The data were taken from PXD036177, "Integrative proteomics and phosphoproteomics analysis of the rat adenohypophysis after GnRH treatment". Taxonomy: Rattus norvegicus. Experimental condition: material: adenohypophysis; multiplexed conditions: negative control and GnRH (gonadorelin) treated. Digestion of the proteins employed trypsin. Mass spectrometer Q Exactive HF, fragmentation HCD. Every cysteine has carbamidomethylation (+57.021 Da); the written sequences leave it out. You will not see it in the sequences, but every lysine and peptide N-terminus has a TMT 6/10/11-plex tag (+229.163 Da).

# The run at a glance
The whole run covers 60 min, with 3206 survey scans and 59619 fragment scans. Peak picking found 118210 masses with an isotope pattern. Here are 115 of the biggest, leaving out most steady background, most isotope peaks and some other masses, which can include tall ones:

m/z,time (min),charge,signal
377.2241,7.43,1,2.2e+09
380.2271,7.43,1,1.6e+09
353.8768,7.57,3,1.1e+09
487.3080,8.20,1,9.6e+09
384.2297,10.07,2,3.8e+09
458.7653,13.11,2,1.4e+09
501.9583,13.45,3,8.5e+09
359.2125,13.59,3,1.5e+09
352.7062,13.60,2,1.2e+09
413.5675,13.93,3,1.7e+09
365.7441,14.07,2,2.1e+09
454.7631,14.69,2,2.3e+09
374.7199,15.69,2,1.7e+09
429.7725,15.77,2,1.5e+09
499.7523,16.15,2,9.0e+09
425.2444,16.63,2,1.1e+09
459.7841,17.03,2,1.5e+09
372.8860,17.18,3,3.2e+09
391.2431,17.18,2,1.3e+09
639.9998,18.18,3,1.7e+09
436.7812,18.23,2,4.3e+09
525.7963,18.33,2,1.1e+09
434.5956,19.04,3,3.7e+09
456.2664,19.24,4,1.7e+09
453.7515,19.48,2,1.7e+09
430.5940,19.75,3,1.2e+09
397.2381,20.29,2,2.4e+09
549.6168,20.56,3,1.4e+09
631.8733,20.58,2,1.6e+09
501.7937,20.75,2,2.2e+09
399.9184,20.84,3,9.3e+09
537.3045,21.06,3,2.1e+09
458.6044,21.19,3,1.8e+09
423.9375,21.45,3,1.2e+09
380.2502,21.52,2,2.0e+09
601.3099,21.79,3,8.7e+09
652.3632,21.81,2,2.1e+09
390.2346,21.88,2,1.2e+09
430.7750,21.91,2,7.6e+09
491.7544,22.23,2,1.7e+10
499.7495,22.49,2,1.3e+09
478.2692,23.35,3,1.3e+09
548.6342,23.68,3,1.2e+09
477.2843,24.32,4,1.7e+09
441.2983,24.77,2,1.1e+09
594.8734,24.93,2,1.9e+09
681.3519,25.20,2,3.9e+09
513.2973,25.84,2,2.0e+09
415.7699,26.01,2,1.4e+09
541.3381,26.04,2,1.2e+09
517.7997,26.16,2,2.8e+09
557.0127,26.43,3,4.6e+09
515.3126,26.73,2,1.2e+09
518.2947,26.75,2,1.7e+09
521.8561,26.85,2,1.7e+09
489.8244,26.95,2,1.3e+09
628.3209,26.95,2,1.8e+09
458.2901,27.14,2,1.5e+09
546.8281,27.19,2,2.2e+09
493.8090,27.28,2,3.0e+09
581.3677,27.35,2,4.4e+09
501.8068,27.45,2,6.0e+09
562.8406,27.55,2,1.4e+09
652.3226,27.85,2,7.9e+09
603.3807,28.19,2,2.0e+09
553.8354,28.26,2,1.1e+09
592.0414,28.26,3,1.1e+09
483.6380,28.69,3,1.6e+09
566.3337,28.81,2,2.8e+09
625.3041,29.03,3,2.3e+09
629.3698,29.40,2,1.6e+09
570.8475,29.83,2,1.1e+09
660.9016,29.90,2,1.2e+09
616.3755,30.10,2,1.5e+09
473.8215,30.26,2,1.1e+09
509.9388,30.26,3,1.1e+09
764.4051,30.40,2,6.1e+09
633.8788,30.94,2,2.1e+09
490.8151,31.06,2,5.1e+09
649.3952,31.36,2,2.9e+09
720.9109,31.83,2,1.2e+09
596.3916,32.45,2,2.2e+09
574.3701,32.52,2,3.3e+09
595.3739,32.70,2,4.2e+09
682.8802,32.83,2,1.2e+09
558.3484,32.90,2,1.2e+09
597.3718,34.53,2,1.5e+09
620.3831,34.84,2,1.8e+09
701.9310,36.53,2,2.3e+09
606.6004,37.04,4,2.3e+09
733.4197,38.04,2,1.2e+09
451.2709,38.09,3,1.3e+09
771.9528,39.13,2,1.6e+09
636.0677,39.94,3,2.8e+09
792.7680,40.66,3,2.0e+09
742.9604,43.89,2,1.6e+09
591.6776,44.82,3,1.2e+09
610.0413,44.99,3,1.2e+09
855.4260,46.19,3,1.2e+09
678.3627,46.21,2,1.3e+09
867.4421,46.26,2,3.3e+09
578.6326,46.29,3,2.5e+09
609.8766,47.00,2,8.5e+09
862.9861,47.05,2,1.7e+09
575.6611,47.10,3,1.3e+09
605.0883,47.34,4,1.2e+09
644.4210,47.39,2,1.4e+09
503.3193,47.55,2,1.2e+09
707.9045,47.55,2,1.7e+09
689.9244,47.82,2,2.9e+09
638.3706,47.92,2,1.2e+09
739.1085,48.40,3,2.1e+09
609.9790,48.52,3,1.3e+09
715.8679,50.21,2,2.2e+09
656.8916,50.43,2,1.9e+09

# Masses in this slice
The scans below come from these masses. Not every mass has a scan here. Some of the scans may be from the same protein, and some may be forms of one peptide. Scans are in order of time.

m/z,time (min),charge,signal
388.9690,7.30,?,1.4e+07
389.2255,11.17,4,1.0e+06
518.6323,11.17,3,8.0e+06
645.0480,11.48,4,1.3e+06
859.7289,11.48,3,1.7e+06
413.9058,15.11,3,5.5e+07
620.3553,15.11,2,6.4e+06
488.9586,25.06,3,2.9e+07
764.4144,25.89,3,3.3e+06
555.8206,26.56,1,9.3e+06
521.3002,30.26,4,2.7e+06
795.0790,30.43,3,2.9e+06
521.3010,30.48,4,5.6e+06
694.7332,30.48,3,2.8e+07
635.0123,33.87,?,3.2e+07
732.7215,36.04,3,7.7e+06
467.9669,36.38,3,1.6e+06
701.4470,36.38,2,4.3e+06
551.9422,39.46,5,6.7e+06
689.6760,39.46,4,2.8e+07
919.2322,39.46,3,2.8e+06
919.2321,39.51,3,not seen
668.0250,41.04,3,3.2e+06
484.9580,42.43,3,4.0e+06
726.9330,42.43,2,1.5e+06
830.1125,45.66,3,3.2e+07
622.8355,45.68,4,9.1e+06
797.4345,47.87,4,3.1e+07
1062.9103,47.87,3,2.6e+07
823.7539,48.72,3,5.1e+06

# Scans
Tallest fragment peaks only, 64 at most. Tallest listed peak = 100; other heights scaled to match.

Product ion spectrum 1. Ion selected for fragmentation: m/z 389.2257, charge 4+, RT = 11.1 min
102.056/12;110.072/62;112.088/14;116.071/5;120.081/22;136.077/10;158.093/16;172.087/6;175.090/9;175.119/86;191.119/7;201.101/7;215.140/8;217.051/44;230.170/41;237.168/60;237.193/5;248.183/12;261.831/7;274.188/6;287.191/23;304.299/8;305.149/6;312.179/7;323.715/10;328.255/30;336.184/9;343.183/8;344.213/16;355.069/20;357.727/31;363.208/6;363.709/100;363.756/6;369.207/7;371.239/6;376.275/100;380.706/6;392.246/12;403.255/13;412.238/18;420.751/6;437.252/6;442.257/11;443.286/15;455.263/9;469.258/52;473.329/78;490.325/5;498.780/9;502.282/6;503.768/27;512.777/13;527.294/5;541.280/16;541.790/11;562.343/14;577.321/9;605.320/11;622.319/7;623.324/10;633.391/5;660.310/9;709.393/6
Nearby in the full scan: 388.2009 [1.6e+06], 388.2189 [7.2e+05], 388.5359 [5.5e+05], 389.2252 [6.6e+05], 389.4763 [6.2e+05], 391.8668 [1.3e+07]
Matches:
1) QRPDPNSGPK (good, 95%)
Protein: Solute carrier family 38 member 10 (Slc38a10, E9PT23)
Explained peaks:
mz,ion
363.709,b4^2
376.275,y1
473.329,y2
237.168,y2^2
469.258,b6^2
230.170,tag ion
503.768,b7-18^2
412.238,b5^2
541.280,b8^2
112.088,imm. R-17
512.777,b7^2
709.393,b4-17

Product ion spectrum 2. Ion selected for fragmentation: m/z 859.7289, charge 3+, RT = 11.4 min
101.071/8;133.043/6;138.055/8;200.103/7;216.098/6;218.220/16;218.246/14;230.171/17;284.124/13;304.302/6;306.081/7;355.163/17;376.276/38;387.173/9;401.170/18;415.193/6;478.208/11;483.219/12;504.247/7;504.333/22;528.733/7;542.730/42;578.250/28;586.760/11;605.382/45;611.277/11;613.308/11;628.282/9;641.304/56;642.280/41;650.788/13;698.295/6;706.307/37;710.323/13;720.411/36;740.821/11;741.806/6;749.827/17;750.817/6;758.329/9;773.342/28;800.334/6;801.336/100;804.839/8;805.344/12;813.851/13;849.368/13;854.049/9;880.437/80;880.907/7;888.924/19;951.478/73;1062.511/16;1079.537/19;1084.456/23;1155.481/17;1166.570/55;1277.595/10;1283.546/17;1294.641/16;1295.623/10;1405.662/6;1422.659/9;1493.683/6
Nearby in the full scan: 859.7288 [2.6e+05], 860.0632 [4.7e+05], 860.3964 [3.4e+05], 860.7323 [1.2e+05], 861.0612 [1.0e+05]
Matches:
1) CGGHCPGEAQQSQACDTQK (firm, 99%)
Protein: Complement factor properdin (Cfp, A0ABZ3NNK5)
Explained peaks:
mz,ion
801.336,b5
880.437,y5
951.478,y6
641.304,b4
1166.570,y8
605.382,y3
542.730,b8^2
642.280,b10^2
376.276,y1
706.307,b11^2
720.411,y4
773.342,a5
578.250,b9^2
1084.456,b8
504.333,y2
1079.537,y7
888.924,y14^2
401.170,b5^2
230.171,tag ion
749.827,b12^2
1155.481,b9
1283.546,b10
355.163,int. PGEA
1062.511,y7-17
1294.641,y9
284.124,int. PGE
813.851,b13^2
849.368,b14^2
483.219,int. PGEAQ
805.344,b13-17^2
740.821,b12-18^2
613.308,a4
611.277,int. PGEAQQ
478.208,b7^2
1277.595,y9-17
854.049,prec-17^3
101.071,imm. Q
804.839,b13-18^2
504.247,b3
200.103,int. AQ
133.043,imm. C(cam)
415.193,int. AQQS
1405.662,y10-17
216.098,int. QS

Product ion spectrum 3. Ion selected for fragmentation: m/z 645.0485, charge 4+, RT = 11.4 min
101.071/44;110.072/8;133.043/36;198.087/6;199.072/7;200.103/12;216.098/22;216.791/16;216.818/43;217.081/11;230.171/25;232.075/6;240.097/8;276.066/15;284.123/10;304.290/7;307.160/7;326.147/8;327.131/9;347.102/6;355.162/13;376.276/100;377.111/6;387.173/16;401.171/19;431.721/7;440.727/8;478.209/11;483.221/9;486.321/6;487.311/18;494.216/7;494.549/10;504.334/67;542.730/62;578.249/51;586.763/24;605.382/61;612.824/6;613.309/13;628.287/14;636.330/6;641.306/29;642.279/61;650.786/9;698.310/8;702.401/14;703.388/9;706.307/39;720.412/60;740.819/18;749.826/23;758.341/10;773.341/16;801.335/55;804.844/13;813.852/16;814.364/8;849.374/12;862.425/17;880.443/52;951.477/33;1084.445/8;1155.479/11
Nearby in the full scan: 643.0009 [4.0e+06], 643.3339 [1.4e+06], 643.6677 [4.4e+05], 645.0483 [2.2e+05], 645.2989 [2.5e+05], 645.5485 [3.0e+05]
The same neutral mass as scan 2, in a different charge state and at about the same time. Recurring here: that scan's b13^2, b14^2, y1, y2, y3, y4, y5 and y6.
Matches:
1) CGGHCPGEAQQSQACDTQK (firm, 99%)
Protein: Complement factor properdin (Cfp, A0ABZ3NNK5)
Explained peaks:
mz,ion
376.276,y1
504.334,y2
542.730,b8^2
642.279,b10^2
605.382,y3
720.412,y4
801.335,b5
880.443,y5
578.249,b9^2
101.071,imm. Q
706.307,b11^2
133.043,imm. C(cam)
951.477,y6
641.306,b4
230.171,tag ion
749.826,b12^2
216.098,int. QS
401.171,b5^2
740.819,b12-18^2
487.311,y2-17
862.425,y5-18
813.852,b13^2
773.341,a5
276.066,int. CD
702.401,y4-18
613.309,a4
804.844,b13-18^2
355.162,int. PGEA
849.374,b14^2
200.103,int. AQ
478.209,b7^2
1155.479,b9
217.081,int. DT
284.123,int. PGE
703.388,y4-17
483.221,int. PGEAQ
440.727,y5^2
110.072,imm. H
1084.445,b8
431.721,y5-18^2
199.072,int. DT-18
486.321,y2-18
198.087,int. QS-18
232.075,int. AC
347.102,int. ACD
377.111,int. CDT

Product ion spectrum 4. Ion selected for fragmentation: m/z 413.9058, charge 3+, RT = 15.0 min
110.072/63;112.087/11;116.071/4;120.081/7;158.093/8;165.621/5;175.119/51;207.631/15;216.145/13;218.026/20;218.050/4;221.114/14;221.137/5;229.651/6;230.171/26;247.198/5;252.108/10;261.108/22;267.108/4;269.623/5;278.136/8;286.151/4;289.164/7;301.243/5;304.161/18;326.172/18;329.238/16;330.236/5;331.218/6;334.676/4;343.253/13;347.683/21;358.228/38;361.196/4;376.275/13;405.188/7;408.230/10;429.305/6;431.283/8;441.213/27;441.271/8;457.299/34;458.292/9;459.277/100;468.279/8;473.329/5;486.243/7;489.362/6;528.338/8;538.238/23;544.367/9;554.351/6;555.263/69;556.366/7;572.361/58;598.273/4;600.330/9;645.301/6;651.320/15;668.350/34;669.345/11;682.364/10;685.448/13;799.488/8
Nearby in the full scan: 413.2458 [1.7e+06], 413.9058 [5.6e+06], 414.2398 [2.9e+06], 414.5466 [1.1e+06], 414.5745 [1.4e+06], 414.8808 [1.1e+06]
Matches:
1) QTLLNHER (firm, 99%)
Protein: Fibrinogen beta chain (Fgb, P14480)
Explained peaks:
mz,ion
459.277,b2
555.263,y4
110.072,imm. H
572.361,b3
175.119,y1
358.228,b1
668.350,y5
230.171,tag ion
538.238,y4-17
304.161,y2
651.320,y5-17
221.114,y3^2
685.448,b4
112.087,imm. R-17
252.108,int. NH
408.230,prec-17^3
544.367,a3
799.488,b5
158.093,y1-17
278.136,y4^2
431.283,a2
441.271,b2-18
554.351,b3-18
269.623,y4-17^2
330.236,a1
286.151,y2-18
267.108,int. HE
334.676,y5^2

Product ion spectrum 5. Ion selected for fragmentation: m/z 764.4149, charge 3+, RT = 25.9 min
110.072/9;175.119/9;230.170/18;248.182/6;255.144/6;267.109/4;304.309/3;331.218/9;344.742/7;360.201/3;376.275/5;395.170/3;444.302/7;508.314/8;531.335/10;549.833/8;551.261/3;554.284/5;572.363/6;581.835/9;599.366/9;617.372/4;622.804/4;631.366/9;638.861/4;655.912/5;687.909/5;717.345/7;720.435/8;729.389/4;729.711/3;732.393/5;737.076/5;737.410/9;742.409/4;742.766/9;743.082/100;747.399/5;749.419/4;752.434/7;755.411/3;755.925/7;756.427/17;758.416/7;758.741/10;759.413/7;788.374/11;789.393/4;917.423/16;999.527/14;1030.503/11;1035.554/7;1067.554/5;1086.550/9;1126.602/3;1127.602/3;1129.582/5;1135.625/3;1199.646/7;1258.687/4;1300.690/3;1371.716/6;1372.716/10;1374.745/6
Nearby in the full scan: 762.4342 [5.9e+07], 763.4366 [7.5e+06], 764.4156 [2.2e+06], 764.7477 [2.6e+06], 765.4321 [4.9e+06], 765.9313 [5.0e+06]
Matches:
1) TKPTEM[Oxidation]VIEAYGHGQR (firm, 99%)
Protein: Pyridoxal phosphate homeostasis protein (Plpbp, A0ABK0LN13)
Explained peaks:
mz,ion
743.082,prec-64^3
230.170,tag ion
917.423,y8
1030.503,y9
788.374,y7
758.741,prec-17^3
331.218,b1
631.366,b7^2
581.835,b6^2
175.119,y1
110.072,imm. H
508.314,b5^2
344.742,b2^2
752.434,b9^2
758.416,prec-18^3
717.345,y6
554.284,y5
687.909,b8^2
1129.582,y10
360.201,y3

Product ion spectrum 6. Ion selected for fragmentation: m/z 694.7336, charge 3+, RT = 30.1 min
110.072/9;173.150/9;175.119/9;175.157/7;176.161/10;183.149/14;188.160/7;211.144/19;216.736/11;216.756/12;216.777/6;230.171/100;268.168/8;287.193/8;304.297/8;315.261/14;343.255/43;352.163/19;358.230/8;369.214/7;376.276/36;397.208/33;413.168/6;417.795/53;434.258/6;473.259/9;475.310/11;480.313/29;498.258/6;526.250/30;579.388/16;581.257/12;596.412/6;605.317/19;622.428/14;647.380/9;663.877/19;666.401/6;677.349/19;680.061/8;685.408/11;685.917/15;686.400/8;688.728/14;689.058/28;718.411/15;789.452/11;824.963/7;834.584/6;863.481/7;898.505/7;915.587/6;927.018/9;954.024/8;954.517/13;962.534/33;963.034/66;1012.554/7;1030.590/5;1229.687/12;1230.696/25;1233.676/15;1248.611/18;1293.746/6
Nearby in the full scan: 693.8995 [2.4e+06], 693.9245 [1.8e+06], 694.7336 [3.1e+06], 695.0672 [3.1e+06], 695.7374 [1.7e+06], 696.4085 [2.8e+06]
Matches:
1) GFGNIATNEDTKK (firm, 99%)
Protein: Fibrinogen beta chain (Fgb, P14480)
Explained peaks:
mz,ion
230.171,tag ion
417.795,y3^2
376.276,y1
689.058,prec-17^3
1248.611,b10
718.411,b5
688.728,prec-18^3
475.310,y4^2
789.452,b6
647.380,y7^2
287.193,b1
824.963,y11^2
898.505,y12^2
834.584,y3
434.258,b2
1293.746,y7

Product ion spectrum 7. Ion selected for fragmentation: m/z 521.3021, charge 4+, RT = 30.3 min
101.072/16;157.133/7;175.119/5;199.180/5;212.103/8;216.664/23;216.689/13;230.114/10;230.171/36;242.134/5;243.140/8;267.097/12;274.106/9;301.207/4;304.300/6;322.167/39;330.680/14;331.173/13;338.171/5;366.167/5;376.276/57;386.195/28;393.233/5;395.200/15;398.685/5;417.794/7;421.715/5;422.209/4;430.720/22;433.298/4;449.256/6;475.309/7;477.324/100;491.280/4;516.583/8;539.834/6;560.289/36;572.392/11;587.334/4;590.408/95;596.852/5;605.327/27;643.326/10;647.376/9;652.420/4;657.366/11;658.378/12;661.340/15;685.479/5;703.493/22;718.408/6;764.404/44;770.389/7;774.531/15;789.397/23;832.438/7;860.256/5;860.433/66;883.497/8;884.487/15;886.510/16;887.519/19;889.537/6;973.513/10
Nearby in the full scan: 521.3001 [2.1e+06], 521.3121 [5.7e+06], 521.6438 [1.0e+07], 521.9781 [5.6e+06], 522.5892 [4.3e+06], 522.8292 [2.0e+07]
Same neutral mass as scan 6, in a different charge state and at about the same time. The peaks in common include scan 6's b5, y1, y3^2, y4^2 and y7^2.
Matches:
1) GFGNIATNEDTKK (good, 90%)
Protein: Fibrinogen beta chain (Fgb, P14480)
Explained peaks:
mz,ion
376.276,y1
230.171,tag ion
605.327,b4
647.376,y7^2
417.794,y3^2
475.309,y4^2
718.408,b5
539.834,y5^2
596.852,y6^2
491.280,b3
Further peaks fit a co-eluting peptide: DSQTQAILTK, charge 3, m/z 521.64; its peaks: y2 477.324, b3 560.289, y3 590.408, b4 661.340, y4 703.493, y5 774.531, b5 789.397, b6 860.433, b7 973.513

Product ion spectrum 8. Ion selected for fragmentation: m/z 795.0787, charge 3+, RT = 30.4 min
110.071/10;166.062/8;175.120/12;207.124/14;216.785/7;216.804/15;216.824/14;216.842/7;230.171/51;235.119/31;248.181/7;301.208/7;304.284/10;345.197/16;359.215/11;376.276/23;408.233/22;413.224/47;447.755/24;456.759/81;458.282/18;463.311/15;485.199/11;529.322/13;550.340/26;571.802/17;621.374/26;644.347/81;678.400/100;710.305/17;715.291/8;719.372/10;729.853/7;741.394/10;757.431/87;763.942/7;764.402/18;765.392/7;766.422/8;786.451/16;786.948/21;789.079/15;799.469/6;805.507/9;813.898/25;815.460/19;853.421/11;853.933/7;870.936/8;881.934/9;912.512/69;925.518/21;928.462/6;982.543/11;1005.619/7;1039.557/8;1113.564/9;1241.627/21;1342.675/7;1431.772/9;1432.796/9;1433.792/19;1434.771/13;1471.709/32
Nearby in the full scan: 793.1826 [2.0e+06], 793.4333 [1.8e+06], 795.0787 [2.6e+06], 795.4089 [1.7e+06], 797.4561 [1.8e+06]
Matches:
1) DLADLPAGGSDTEPHGASSK (firm, 99%)
Protein: Solute carrier family 38 member 10 (Slc38a10, E9PT23)
Explained peaks:
mz,ion
678.400,y5
757.431,b5
456.759,y7^2
644.347,b4
912.512,y7
230.171,tag ion
1471.709,b13
235.119,int. PH
550.340,y3
621.374,y4
813.898,y15^2
447.755,y7-18^2
376.276,y1
408.233,y6^2
1241.627,b11
925.518,b7
815.460,y6
458.282,b2
571.802,y9^2
345.197,b1
463.311,y2
789.079,prec-18^3
207.124,int. PH-28
529.322,b3
485.199,int. PAGGSD
982.543,b8
853.421,b15^2
110.071,imm. H
881.934,b16^2
1039.557,b9
1342.675,b12
729.853,y13^2

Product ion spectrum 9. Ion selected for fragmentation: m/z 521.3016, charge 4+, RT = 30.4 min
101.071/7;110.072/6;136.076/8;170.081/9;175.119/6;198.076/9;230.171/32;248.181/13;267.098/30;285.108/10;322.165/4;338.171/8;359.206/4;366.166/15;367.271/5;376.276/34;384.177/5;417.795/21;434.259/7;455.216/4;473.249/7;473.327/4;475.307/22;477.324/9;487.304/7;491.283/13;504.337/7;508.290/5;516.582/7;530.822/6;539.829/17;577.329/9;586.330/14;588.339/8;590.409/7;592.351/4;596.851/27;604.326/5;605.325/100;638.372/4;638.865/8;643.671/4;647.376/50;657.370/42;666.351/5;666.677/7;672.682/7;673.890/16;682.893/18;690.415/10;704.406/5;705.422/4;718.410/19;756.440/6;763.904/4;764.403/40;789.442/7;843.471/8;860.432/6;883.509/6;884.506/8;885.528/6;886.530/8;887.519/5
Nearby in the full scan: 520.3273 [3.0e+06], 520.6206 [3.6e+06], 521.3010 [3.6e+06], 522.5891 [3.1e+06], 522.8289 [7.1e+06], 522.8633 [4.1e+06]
Same neutral mass as scan 6, at another charge and at about the same time. Shared peaks include that scan's b2, b5, b6, y1, y3^2, y4^2 and y7^2.
Matches:
1) GFGNIATNEDTKK (firm, 99%)
Protein: Fibrinogen beta chain (Fgb, P14480)
Explained peaks:
mz,ion
605.325,b4
647.376,y7^2
376.276,y1
230.171,tag ion
596.851,y6^2
475.307,y4^2
417.795,y3^2
718.410,b5
682.893,y8^2
539.829,y5^2
673.890,y8-18^2
491.283,b3
690.415,a5
577.329,a4
638.865,y7-17^2
588.339,y6-17^2
434.259,b2
789.442,b6
530.822,y5-18^2
367.271,y2^2
638.372,y7-18^2

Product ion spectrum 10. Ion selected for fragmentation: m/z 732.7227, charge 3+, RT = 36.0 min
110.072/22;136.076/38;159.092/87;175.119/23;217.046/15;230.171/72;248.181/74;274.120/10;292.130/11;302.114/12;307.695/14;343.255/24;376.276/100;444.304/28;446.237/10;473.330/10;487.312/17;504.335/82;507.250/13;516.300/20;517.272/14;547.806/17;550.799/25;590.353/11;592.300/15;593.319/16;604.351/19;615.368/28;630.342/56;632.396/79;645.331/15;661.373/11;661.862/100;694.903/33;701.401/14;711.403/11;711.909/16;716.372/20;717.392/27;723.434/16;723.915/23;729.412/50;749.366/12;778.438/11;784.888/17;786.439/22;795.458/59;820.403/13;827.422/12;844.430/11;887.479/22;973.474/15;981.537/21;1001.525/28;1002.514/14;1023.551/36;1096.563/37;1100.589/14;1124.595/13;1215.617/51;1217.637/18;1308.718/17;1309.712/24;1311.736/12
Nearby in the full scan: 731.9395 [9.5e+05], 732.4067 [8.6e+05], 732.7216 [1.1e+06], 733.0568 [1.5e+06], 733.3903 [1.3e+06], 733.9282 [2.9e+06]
Matches:
1) ASQNVGTNVDWYQQK (firm, 99%)
Protein: Ig-like domain-containing protein (AABR07060872.1, A0A8I6AAY0)
Explained peaks:
mz,ion
376.276,y1
159.092,imm. W
504.335,y2
632.396,y3
230.171,tag ion
795.458,y4
630.342,b4
1215.617,b10
729.412,b5
136.076,imm. Y
1096.563,y6
615.368,y3-17
1001.525,b8
786.439,b6
887.479,b7
981.537,y5
516.300,b3
487.312,y2-17
1100.589,b9
302.114,int. DW
778.438,y4-17
711.403,b5-18
292.130,int. YQ
274.120,int. DW-28
Further peaks fit a co-eluting peptide: M[Oxidation]AEIGEHVAPSEAANSLEQAQAAAER, charge 4, m/z 732.11; its peaks: y1 175.119, y4 446.237, y5 517.272, y6 645.331, y7 716.372, y8 844.430, y9 973.474

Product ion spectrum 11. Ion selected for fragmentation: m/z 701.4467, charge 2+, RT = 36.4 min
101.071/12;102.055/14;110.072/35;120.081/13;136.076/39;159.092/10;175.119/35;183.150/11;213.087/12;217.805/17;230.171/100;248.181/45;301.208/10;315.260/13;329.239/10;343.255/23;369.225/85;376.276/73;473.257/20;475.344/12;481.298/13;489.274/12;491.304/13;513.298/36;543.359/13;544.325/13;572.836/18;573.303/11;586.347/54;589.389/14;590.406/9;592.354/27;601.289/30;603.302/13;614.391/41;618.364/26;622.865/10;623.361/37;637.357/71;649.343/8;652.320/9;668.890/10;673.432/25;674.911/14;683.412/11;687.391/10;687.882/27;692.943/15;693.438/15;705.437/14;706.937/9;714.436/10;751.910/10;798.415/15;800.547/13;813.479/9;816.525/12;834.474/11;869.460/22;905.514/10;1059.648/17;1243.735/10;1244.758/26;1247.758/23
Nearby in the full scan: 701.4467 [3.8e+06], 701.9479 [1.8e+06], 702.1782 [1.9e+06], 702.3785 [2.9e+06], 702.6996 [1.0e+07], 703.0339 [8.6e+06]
Matches:
1) ISGVQVNVK (good, 90%)
Protein: Chromodomain helicase DNA binding protein 2 (Chd2, A0A0G2KA92)
Explained peaks:
mz,ion
230.171,tag ion
376.276,y1
343.255,b1
589.389,y3
315.260,a1
475.344,y2
101.071,imm. Q
714.436,b5

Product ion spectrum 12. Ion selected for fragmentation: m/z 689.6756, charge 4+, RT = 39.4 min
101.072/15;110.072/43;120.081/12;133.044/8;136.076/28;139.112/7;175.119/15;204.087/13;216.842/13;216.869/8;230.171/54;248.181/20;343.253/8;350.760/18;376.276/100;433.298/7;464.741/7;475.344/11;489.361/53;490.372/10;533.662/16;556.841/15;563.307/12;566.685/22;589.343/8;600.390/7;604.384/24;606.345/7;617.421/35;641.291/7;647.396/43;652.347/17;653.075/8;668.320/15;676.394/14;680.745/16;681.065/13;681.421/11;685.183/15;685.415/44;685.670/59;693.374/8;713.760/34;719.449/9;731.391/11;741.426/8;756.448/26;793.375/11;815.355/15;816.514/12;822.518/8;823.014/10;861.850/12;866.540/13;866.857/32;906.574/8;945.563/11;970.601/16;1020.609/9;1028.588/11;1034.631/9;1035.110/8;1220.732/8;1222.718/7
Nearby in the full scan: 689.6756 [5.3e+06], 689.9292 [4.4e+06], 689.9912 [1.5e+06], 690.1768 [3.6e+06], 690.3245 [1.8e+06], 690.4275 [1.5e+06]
Matches:
1) LKPAEDKEVLEQAQIK (firm, 99%)
Protein: Solute carrier family 38 member 10 (Slc38a10, E9PT23)
Explained peaks:
mz,ion
376.276,y1
685.670,prec-17^4 isotope
230.171,tag ion
489.361,y2
685.415,prec-17^4
647.396,b11^3
617.421,y3
713.760,b13^3
756.448,b14^3
604.384,b10^3
566.685,b9^3
350.760,b2^2
970.601,b11^2
533.662,b8^3
685.183,prec-18^4
101.072,imm. Q
556.841,b6^2
816.514,y5
945.563,y6
1028.588,y14^2
823.014,y10^2 isotope
1034.631,b12^2
343.253,b1
822.518,y10^2
600.390,y3-17

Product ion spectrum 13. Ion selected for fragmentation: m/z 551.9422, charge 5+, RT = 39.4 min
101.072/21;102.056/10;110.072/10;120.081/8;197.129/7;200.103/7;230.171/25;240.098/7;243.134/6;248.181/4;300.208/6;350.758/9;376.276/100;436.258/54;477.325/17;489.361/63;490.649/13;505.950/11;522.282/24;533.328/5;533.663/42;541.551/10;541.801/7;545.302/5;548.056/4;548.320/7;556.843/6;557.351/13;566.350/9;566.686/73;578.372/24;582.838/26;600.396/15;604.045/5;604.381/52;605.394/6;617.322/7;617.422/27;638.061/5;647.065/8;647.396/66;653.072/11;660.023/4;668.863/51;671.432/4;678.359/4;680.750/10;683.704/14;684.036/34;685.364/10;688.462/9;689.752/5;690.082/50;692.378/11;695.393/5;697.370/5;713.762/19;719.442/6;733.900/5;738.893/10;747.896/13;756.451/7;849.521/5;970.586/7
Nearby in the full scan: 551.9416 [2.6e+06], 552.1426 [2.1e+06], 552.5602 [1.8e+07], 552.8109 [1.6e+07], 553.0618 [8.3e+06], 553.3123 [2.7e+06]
Same neutral mass as scan 12, in a different charge state and at about the same time. Shared peaks include that scan's b10^3, b11^2, b11^3, b13^3, b14^3, y1, y2 and y3.
Matches:
1) LKPAEDKEVLEQAQIK (firm, 99%)
Protein: Solute carrier family 38 member 10 (Slc38a10, E9PT23)
Explained peaks:
mz,ion
376.276,y1
566.686,b9^3
647.396,b11^3
489.361,y2
604.381,b10^3
690.082,b12^3
533.663,b8^3
617.422,y3
230.171,tag ion
101.072,imm. Q
713.762,b13^3
600.396,y3-17
490.649,b7^3
102.056,imm. E
688.462,y4
350.758,b2^2
970.586,b11^2
756.451,b14^3
200.103,int. QA
243.134,int. LE
556.843,b6^2
849.521,b9^2
671.432,y4-17

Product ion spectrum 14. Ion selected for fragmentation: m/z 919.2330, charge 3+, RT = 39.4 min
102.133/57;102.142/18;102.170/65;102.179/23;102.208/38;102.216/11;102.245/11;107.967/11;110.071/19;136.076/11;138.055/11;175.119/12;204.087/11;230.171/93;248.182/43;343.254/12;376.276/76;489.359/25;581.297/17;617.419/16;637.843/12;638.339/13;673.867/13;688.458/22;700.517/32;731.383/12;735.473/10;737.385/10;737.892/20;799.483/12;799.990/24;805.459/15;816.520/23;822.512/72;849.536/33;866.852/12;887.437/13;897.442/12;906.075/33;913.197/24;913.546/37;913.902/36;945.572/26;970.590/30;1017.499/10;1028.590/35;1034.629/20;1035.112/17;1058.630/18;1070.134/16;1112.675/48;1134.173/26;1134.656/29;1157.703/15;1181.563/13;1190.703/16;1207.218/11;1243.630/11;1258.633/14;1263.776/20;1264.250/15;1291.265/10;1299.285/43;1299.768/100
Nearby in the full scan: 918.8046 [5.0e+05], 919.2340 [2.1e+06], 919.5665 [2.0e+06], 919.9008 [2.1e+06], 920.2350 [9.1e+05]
The same neutral mass as scan 13, in a different charge state and at about the same time. Shared peaks include that scan's b9^2, b11^2, y1, y2, y3 and y4.
Matches:
1) LKPAEDKEVLEQAQIK (firm, 99%)
Protein: Solute carrier family 38 member 10 (Slc38a10, E9PT23)
Explained peaks:
mz,ion
230.171,tag ion
376.276,y1
822.512,y10^2
1112.675,b6
913.546,prec-17^3
1028.590,y14^2
906.075,b10^2
849.536,b9^2
700.517,b2
970.590,b11^2
945.572,y6
1134.173,b14^2
489.359,y2
799.990,b8^2
816.520,y5
688.458,y4
1034.629,b12^2
1058.630,y7
1070.134,b13^2
617.419,y3
1190.703,b15^2
1157.703,y8
799.483,y5-17
343.254,b1
731.383,int. EDKE
1207.218,y15^2
735.473,b7^2

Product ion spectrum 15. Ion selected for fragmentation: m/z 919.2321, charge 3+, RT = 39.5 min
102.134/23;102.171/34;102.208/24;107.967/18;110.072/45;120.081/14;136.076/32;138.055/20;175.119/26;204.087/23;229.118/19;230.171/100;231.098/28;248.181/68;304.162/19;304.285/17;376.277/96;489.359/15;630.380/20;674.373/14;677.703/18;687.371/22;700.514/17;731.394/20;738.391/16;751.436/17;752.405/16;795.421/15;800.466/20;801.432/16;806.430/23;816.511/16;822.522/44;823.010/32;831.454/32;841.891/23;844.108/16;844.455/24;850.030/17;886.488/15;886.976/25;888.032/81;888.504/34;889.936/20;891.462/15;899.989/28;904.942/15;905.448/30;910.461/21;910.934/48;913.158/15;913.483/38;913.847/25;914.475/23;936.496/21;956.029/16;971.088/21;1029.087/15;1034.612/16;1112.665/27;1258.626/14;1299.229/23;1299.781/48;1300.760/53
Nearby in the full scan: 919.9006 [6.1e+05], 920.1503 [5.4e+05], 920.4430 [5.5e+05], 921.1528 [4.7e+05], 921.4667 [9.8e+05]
Same neutral mass as scan 12, at another charge and at about the same time. Recurring here: scan 12's b12^2, y1, y2, y5 and y10^2.
Matches:
1) LKPAEDKEVLEQAQIK (good, 90%)
Protein: Solute carrier family 38 member 10 (Slc38a10, E9PT23)
Explained peaks:
mz,ion
230.171,tag ion
376.277,y1
822.522,y10^2
1112.665,b6
700.514,b2
1034.612,b12^2
816.511,y5
489.359,y2

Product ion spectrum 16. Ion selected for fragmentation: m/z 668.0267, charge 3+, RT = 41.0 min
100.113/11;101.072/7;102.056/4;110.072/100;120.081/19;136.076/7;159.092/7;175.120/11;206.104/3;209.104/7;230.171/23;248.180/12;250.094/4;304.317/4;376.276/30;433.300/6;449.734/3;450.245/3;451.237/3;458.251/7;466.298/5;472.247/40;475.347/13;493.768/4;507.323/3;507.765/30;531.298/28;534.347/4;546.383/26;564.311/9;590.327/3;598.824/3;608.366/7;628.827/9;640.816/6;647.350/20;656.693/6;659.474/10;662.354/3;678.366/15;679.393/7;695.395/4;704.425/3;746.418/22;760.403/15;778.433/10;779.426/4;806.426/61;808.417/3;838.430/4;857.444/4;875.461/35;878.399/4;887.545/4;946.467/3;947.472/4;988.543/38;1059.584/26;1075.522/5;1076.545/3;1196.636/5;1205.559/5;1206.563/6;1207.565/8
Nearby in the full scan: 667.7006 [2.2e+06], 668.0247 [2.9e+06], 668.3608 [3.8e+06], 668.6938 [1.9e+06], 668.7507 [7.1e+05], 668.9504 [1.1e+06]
Matches:
1) SVDFQHAIEVGSTNIR (firm, 99%)
Protein: Pyridoxal phosphate homeostasis protein (Plpbp, A0ABK0LN13)
Explained peaks:
mz,ion
110.072,imm. H
806.426,b5
472.247,b6^2
988.543,y9
875.461,y8
507.765,b7^2
531.298,b3
1059.584,y10
230.171,tag ion
746.418,y7
647.350,y6
120.081,imm. F
678.366,b4
175.120,y1
778.433,a5
628.827,b9^2
564.311,b8^2
101.072,imm. Q
209.104,int. HA
1196.636,y11
102.056,imm. E
857.444,y8-18
590.327,y5
450.245,int. QHAI
598.824,y11^2
662.354,prec-17^3

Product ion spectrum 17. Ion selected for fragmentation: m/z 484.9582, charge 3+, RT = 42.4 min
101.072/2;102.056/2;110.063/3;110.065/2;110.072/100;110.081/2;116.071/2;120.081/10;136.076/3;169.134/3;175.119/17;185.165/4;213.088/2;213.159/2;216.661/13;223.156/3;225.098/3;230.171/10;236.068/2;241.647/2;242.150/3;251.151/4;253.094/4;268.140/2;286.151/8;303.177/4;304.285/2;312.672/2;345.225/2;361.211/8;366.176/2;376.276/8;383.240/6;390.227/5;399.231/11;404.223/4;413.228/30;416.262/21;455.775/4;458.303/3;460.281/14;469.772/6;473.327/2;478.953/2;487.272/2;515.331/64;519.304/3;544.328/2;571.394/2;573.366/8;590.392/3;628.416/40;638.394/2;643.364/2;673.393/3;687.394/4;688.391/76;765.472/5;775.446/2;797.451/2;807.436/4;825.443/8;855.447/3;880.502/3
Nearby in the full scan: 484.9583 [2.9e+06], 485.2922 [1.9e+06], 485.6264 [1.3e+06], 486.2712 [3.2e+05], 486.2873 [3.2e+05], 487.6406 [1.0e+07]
Matches:
1) MVLDHLVIQR (firm, 99%)
Protein: Chromodomain helicase DNA binding protein 2 (Chd2, A0A0G2KA92)
Explained peaks:
mz,ion
110.072,imm. H
688.391,b4
515.331,y4
628.416,y5
413.228,b5^2
416.262,y3
175.119,y1
460.281,b2
399.231,y3-17
230.171,tag ion
361.211,b1
825.443,b5
573.366,b3
286.151,y2-17
383.240,y6^2
469.772,b6^2
765.472,y6
303.177,y2
404.223,b5-18^2
251.151,int. HL
185.165,int. VL-28
807.436,b5-18
253.094,int. DH
223.156,int. HL-28
880.502,y7
519.304,b7^2
225.098,int. DH-28
242.150,int. IQ
213.159,int. VL
478.953,prec-18^3
366.176,int. LDH
101.072,imm. Q
797.451,a5

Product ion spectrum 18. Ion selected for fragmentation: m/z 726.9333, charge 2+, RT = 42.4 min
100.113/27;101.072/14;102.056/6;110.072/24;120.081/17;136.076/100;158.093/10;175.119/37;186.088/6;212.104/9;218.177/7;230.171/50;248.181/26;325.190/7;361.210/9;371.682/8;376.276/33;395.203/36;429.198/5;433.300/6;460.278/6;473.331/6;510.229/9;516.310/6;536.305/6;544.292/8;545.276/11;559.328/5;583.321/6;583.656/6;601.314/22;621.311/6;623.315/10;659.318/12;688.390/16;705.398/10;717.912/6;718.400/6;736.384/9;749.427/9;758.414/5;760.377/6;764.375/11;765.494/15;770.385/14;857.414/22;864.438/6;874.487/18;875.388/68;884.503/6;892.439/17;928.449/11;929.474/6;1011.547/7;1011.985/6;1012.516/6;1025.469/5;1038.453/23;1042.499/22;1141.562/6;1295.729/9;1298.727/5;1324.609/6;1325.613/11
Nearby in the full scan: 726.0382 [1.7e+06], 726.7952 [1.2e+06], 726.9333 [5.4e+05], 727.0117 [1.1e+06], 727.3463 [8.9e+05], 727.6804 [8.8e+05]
The same neutral mass as scan 17, in a different charge state and at about the same time. Recurring here: scan 17's b1, b2, b4 and y1.
Matches:
1) MVLDHLVIQR (good, 90%)
Protein: Chromodomain helicase DNA binding protein 2 (Chd2, A0A0G2KA92)
Explained peaks:
mz,ion
230.171,tag ion
175.119,y1
110.072,imm. H
688.390,b4
101.072,imm. Q
158.093,y1-17
361.210,b1
460.278,b2
Further peaks fit a co-eluting peptide: GEENTDYVNASFIDGYR, charge 3, m/z 727.01; its peaks: y3 395.203, y4 510.229, b3 545.276, y5 623.315, b4 659.318, y6 770.385, y7 857.414, b6 875.388, y8 928.449, b7 1038.453, y9 1042.499, y10 1141.562

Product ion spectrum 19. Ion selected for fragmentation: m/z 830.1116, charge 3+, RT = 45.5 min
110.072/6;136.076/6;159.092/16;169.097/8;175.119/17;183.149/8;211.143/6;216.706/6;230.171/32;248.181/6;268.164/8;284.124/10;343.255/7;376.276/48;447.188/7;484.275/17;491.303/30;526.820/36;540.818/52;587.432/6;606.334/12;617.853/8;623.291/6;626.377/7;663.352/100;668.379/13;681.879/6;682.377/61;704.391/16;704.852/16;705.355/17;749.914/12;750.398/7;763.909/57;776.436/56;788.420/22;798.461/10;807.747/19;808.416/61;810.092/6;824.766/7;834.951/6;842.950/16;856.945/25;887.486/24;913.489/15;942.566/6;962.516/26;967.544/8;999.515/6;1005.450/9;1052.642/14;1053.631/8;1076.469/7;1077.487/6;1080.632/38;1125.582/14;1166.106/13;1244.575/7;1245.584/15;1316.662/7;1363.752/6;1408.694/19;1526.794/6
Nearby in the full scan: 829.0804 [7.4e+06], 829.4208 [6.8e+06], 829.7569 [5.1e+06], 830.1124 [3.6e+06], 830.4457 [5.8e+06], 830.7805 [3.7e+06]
Matches:
1) KYCGLPGEYWLGN[Deamidated]DK (firm, 99%)
Protein: Fibrinogen beta chain (Fgb, P14480)
Explained peaks:
mz,ion
663.352,y4
682.377,b8^2
763.909,b9^2
776.436,y5
540.818,b5^2
376.276,y1
1080.632,b5
230.171,tag ion
491.303,y2
962.516,y6
856.945,b10^2
1408.694,y10
705.355,y10^2 isotope
484.275,b4^2
159.092,imm. W
704.852,y10^2
913.489,b11^2
1125.582,y7
606.334,y3
284.124,int. PGE
967.544,b4
617.853,b7^2
268.164,int. GLP
183.149,int. LP-28
447.188,int. PGEY
1363.752,b8
136.076,imm. Y
211.143,int. LP
587.432,b1
999.515,b13^2

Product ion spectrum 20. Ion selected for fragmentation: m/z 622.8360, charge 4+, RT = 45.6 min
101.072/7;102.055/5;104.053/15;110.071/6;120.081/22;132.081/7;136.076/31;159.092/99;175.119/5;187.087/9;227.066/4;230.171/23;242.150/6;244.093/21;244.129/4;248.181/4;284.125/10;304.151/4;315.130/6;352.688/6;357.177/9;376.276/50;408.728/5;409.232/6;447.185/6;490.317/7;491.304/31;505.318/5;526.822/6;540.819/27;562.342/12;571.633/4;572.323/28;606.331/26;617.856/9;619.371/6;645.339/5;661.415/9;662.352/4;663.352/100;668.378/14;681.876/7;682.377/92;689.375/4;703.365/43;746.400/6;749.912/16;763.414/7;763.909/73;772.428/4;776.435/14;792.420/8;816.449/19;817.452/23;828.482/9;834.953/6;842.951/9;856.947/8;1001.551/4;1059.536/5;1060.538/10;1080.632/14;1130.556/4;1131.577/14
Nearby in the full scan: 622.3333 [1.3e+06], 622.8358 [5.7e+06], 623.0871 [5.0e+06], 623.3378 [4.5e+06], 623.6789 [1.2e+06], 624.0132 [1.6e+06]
The same neutral mass as scan 19, at another charge and at about the same time. The peaks in common include scan 19's b8^2, b9^2, b10^2, y1, y2, y3, y4 and y5.
Matches:
1) KYCGLPGEYWLGN[Deamidated]DK (firm, 99%)
Protein: Fibrinogen beta chain (Fgb, P14480)
Explained peaks:
mz,ion
663.352,y4
159.092,imm. W
682.377,b8^2
763.909,b9^2
376.276,y1
491.304,y2
136.076,imm. Y
540.819,b5^2
606.331,y3
230.171,tag ion
1080.632,b5
776.435,y5
284.125,int. PGE
617.856,b7^2
856.947,b10^2
447.185,int. PGEY
645.339,y4-18
102.055,imm. E

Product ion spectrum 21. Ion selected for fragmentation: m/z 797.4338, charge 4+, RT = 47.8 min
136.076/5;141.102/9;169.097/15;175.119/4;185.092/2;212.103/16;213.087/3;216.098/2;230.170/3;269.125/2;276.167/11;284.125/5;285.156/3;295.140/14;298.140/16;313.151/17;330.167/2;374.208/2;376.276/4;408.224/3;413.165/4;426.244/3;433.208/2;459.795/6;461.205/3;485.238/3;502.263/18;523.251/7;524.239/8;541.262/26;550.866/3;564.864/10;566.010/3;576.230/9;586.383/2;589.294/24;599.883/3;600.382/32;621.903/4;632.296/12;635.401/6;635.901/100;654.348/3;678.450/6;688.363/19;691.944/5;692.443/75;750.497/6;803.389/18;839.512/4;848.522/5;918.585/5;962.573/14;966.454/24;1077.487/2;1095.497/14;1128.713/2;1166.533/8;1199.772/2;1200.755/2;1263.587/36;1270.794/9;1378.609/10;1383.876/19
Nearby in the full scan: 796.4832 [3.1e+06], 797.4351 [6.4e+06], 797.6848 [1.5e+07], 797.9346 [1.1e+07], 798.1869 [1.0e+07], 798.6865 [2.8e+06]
Matches:
1) YKPAPLAALPNTLDPAEYDVSPETR (firm, 99%)
Protein: NADH dehydrogenase [ubiquinone] 1 beta subcomplex subunit 4 (Ndufb4, A0A8I5ZPY8)
Explained peaks:
mz,ion
635.901,b8^2
692.443,b9^2
1263.587,y11
600.382,b7^2
541.262,int. PNTLD
589.294,y5
966.454,y8
688.363,y6
1383.876,b9
803.389,y7
502.263,y4
313.151,int. PNT
298.140,int. PAE
212.103,int. PN
169.097,int. PA
1095.497,y9
295.140,int. PNT-18
962.573,b14^2
632.296,y11^2
276.167,y2
564.864,b6^2
1378.609,y12
141.102,int. PA-28
576.230,int. PAEYD
1270.794,b8
1166.533,y10
750.497,b2
459.795,b4^2
918.585,b4
284.125,int. DPA
136.076,imm. Y
848.522,b12^2
839.512,b12-18^2
175.119,y1
413.165,int. DPAE
230.170,tag ion
213.087,int. DP
485.238,y4-17
461.205,int. PAEY
1077.487,y9-18
185.092,int. SP
330.167,int. TLD
216.098,int. NT
1128.713,b6

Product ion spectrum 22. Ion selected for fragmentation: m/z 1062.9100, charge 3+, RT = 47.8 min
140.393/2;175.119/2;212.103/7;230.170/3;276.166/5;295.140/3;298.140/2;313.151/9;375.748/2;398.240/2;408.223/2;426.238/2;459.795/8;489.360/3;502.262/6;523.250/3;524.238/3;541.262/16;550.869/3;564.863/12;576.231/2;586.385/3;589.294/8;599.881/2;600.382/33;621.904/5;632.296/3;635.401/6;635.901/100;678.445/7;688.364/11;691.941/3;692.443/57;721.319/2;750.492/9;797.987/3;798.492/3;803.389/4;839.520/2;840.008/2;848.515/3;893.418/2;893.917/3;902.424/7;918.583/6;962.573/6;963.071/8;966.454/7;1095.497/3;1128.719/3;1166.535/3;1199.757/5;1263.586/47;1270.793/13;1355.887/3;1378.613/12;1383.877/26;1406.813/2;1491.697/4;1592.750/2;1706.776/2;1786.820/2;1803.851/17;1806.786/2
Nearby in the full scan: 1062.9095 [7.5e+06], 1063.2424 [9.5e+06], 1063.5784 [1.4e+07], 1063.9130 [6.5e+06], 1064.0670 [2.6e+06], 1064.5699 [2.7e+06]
The same neutral mass as scan 21, at another charge and at about the same time. Recurring here: that scan's y6, y7, y8, y9, y10, y11, y11^2 and y12.
Matches:
1) YKPAPLAALPNTLDPAEYDVSPETR (firm, 99%)
Protein: NADH dehydrogenase [ubiquinone] 1 beta subcomplex subunit 4 (Ndufb4, A0A8I5ZPY8)
Explained peaks:
mz,ion
635.901,b8^2
692.443,b9^2
1263.586,y11
600.382,b7^2
1383.877,b9
1803.851,y16
541.262,int. PNTLD
1270.793,b8
1378.613,y12
564.863,b6^2
688.364,y6
313.151,int. PNT
750.492,b2
589.294,y5
963.071,b14^2 isotope
459.795,b4^2
966.454,y8
902.424,y16^2
212.103,int. PN
962.573,b14^2
918.583,b4
502.262,y4
1199.757,b7
276.166,y2
803.389,y7
1491.697,y13
848.515,b12^2
1095.497,y9
295.140,int. PNT-18
1355.887,a9
230.170,tag ion
632.296,y11^2
798.492,b11^2 isotope
1128.719,b6
1166.535,y10
893.917,y16-17^2
797.987,b11^2
1786.820,y16-17
426.238,int. LPNT
298.140,int. PAE
1592.750,y14
576.231,int. PAEYD
840.008,b12-17^2
1706.776,y15
893.418,y16-18^2
375.748,b2^2
175.119,y1

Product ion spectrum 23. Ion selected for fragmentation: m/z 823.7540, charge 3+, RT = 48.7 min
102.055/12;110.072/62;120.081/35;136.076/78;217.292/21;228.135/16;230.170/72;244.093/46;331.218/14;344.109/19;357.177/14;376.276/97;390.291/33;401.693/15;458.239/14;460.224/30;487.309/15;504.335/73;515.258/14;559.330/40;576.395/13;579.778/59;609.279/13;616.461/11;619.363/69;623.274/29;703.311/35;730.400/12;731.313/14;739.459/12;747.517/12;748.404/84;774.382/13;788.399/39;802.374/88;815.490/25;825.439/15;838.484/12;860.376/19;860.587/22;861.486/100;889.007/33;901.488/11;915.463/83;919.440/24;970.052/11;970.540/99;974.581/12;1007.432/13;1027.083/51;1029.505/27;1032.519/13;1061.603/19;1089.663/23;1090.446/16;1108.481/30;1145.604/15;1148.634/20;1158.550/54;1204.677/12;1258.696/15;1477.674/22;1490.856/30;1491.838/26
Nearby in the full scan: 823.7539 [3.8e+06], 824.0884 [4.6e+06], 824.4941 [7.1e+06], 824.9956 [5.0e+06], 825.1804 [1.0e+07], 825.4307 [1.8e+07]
Matches:
1) DN[Deamidated]ENVINEYSSILEDQK (good, 90%)
Protein: Fibrinogen beta chain (Fgb, P14480)
Explained peaks:
mz,ion
861.486,y5
376.276,y1
802.374,b5
748.404,y4
915.463,b6
136.076,imm. Y
504.335,y2
230.170,tag ion
619.363,y3
1158.550,b8
244.093,int. EN
703.311,b4
460.224,b2
1029.505,b7
1477.674,b11-18
1148.634,y8
1061.603,y7
228.135,int. IN
487.309,y2-17
825.439,y12-18^2
357.177,int. INE
774.382,a5
102.055,imm. E
974.581,y6
730.400,y4-18

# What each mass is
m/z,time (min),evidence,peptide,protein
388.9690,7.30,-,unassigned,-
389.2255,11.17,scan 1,QRPDPNSGPK,Slc38a10
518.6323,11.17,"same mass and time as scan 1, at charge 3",QRPDPNSGPK,Slc38a10
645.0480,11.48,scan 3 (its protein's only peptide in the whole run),CGGHCPGEAQQSQACDTQK,Cfp (rests on one peptide)
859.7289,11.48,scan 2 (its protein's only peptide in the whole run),CGGHCPGEAQQSQACDTQK,Cfp (rests on one peptide)
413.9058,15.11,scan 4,QTLLNHER,Fgb
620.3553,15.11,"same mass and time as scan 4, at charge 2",QTLLNHER,Fgb
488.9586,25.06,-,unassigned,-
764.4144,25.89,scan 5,TKPTEM[Oxidation]VIEAYGHGQR,Plpbp
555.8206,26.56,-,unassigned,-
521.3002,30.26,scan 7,GFGNIATNEDTKK,Fgb
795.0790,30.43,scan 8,DLADLPAGGSDTEPHGASSK,Slc38a10
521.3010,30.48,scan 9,GFGNIATNEDTKK,Fgb
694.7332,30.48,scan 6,GFGNIATNEDTKK,Fgb
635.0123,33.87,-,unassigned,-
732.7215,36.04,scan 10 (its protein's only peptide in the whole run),ASQNVGTNVDWYQQK,Ig-like domain-containing protein (A0A8I6AAY0) (rests on one peptide)
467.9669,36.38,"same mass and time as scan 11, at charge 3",ISGVQVNVK,Chd2
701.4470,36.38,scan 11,ISGVQVNVK,Chd2
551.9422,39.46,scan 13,LKPAEDKEVLEQAQIK,Slc38a10
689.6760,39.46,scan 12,LKPAEDKEVLEQAQIK,Slc38a10
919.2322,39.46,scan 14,LKPAEDKEVLEQAQIK,Slc38a10
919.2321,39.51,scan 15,LKPAEDKEVLEQAQIK,Slc38a10
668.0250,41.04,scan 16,SVDFQHAIEVGSTNIR,Plpbp
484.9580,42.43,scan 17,MVLDHLVIQR,Chd2
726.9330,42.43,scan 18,MVLDHLVIQR,Chd2
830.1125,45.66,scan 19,KYCGLPGEYWLGN[Deamidated]DK,Fgb
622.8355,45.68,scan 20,KYCGLPGEYWLGN[Deamidated]DK,Fgb
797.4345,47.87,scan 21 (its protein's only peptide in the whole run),YKPAPLAALPNTLDPAEYDVSPETR,Ndufb4 (rests on one peptide)
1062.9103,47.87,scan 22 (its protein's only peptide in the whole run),YKPAPLAALPNTLDPAEYDVSPETR,Ndufb4 (rests on one peptide)
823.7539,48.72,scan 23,DN[Deamidated]ENVINEYSSILEDQK,Fgb

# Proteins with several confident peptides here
- Scans 1, 8, 12, 13, 14 and 15: 3 peptides of Solute carrier family 38 member 10 (Slc38a10, E9PT23). These scans cover residues 445-460, 808-827 and 994-1003 of its 1099 residues.
- Scans 4, 6, 7, 9, 19, 20 and 23: 4 peptides of Fibrinogen beta chain (Fgb, P14480). These scans cover residues 102-109, 152-168 and 290-316 of its 479 residues.
- Scans 5 and 16: 2 peptides of Pyridoxal phosphate homeostasis protein (Plpbp, A0ABK0LN13). These scans cover residues 48-63 and 248-263 of its 297 residues.
- Scans 11, 17 and 18: 2 peptides of Chromodomain helicase DNA binding protein 2 (Chd2, A0A0G2KA92). These scans cover residues 946-955 and 1225-1233 of its 1840 residues.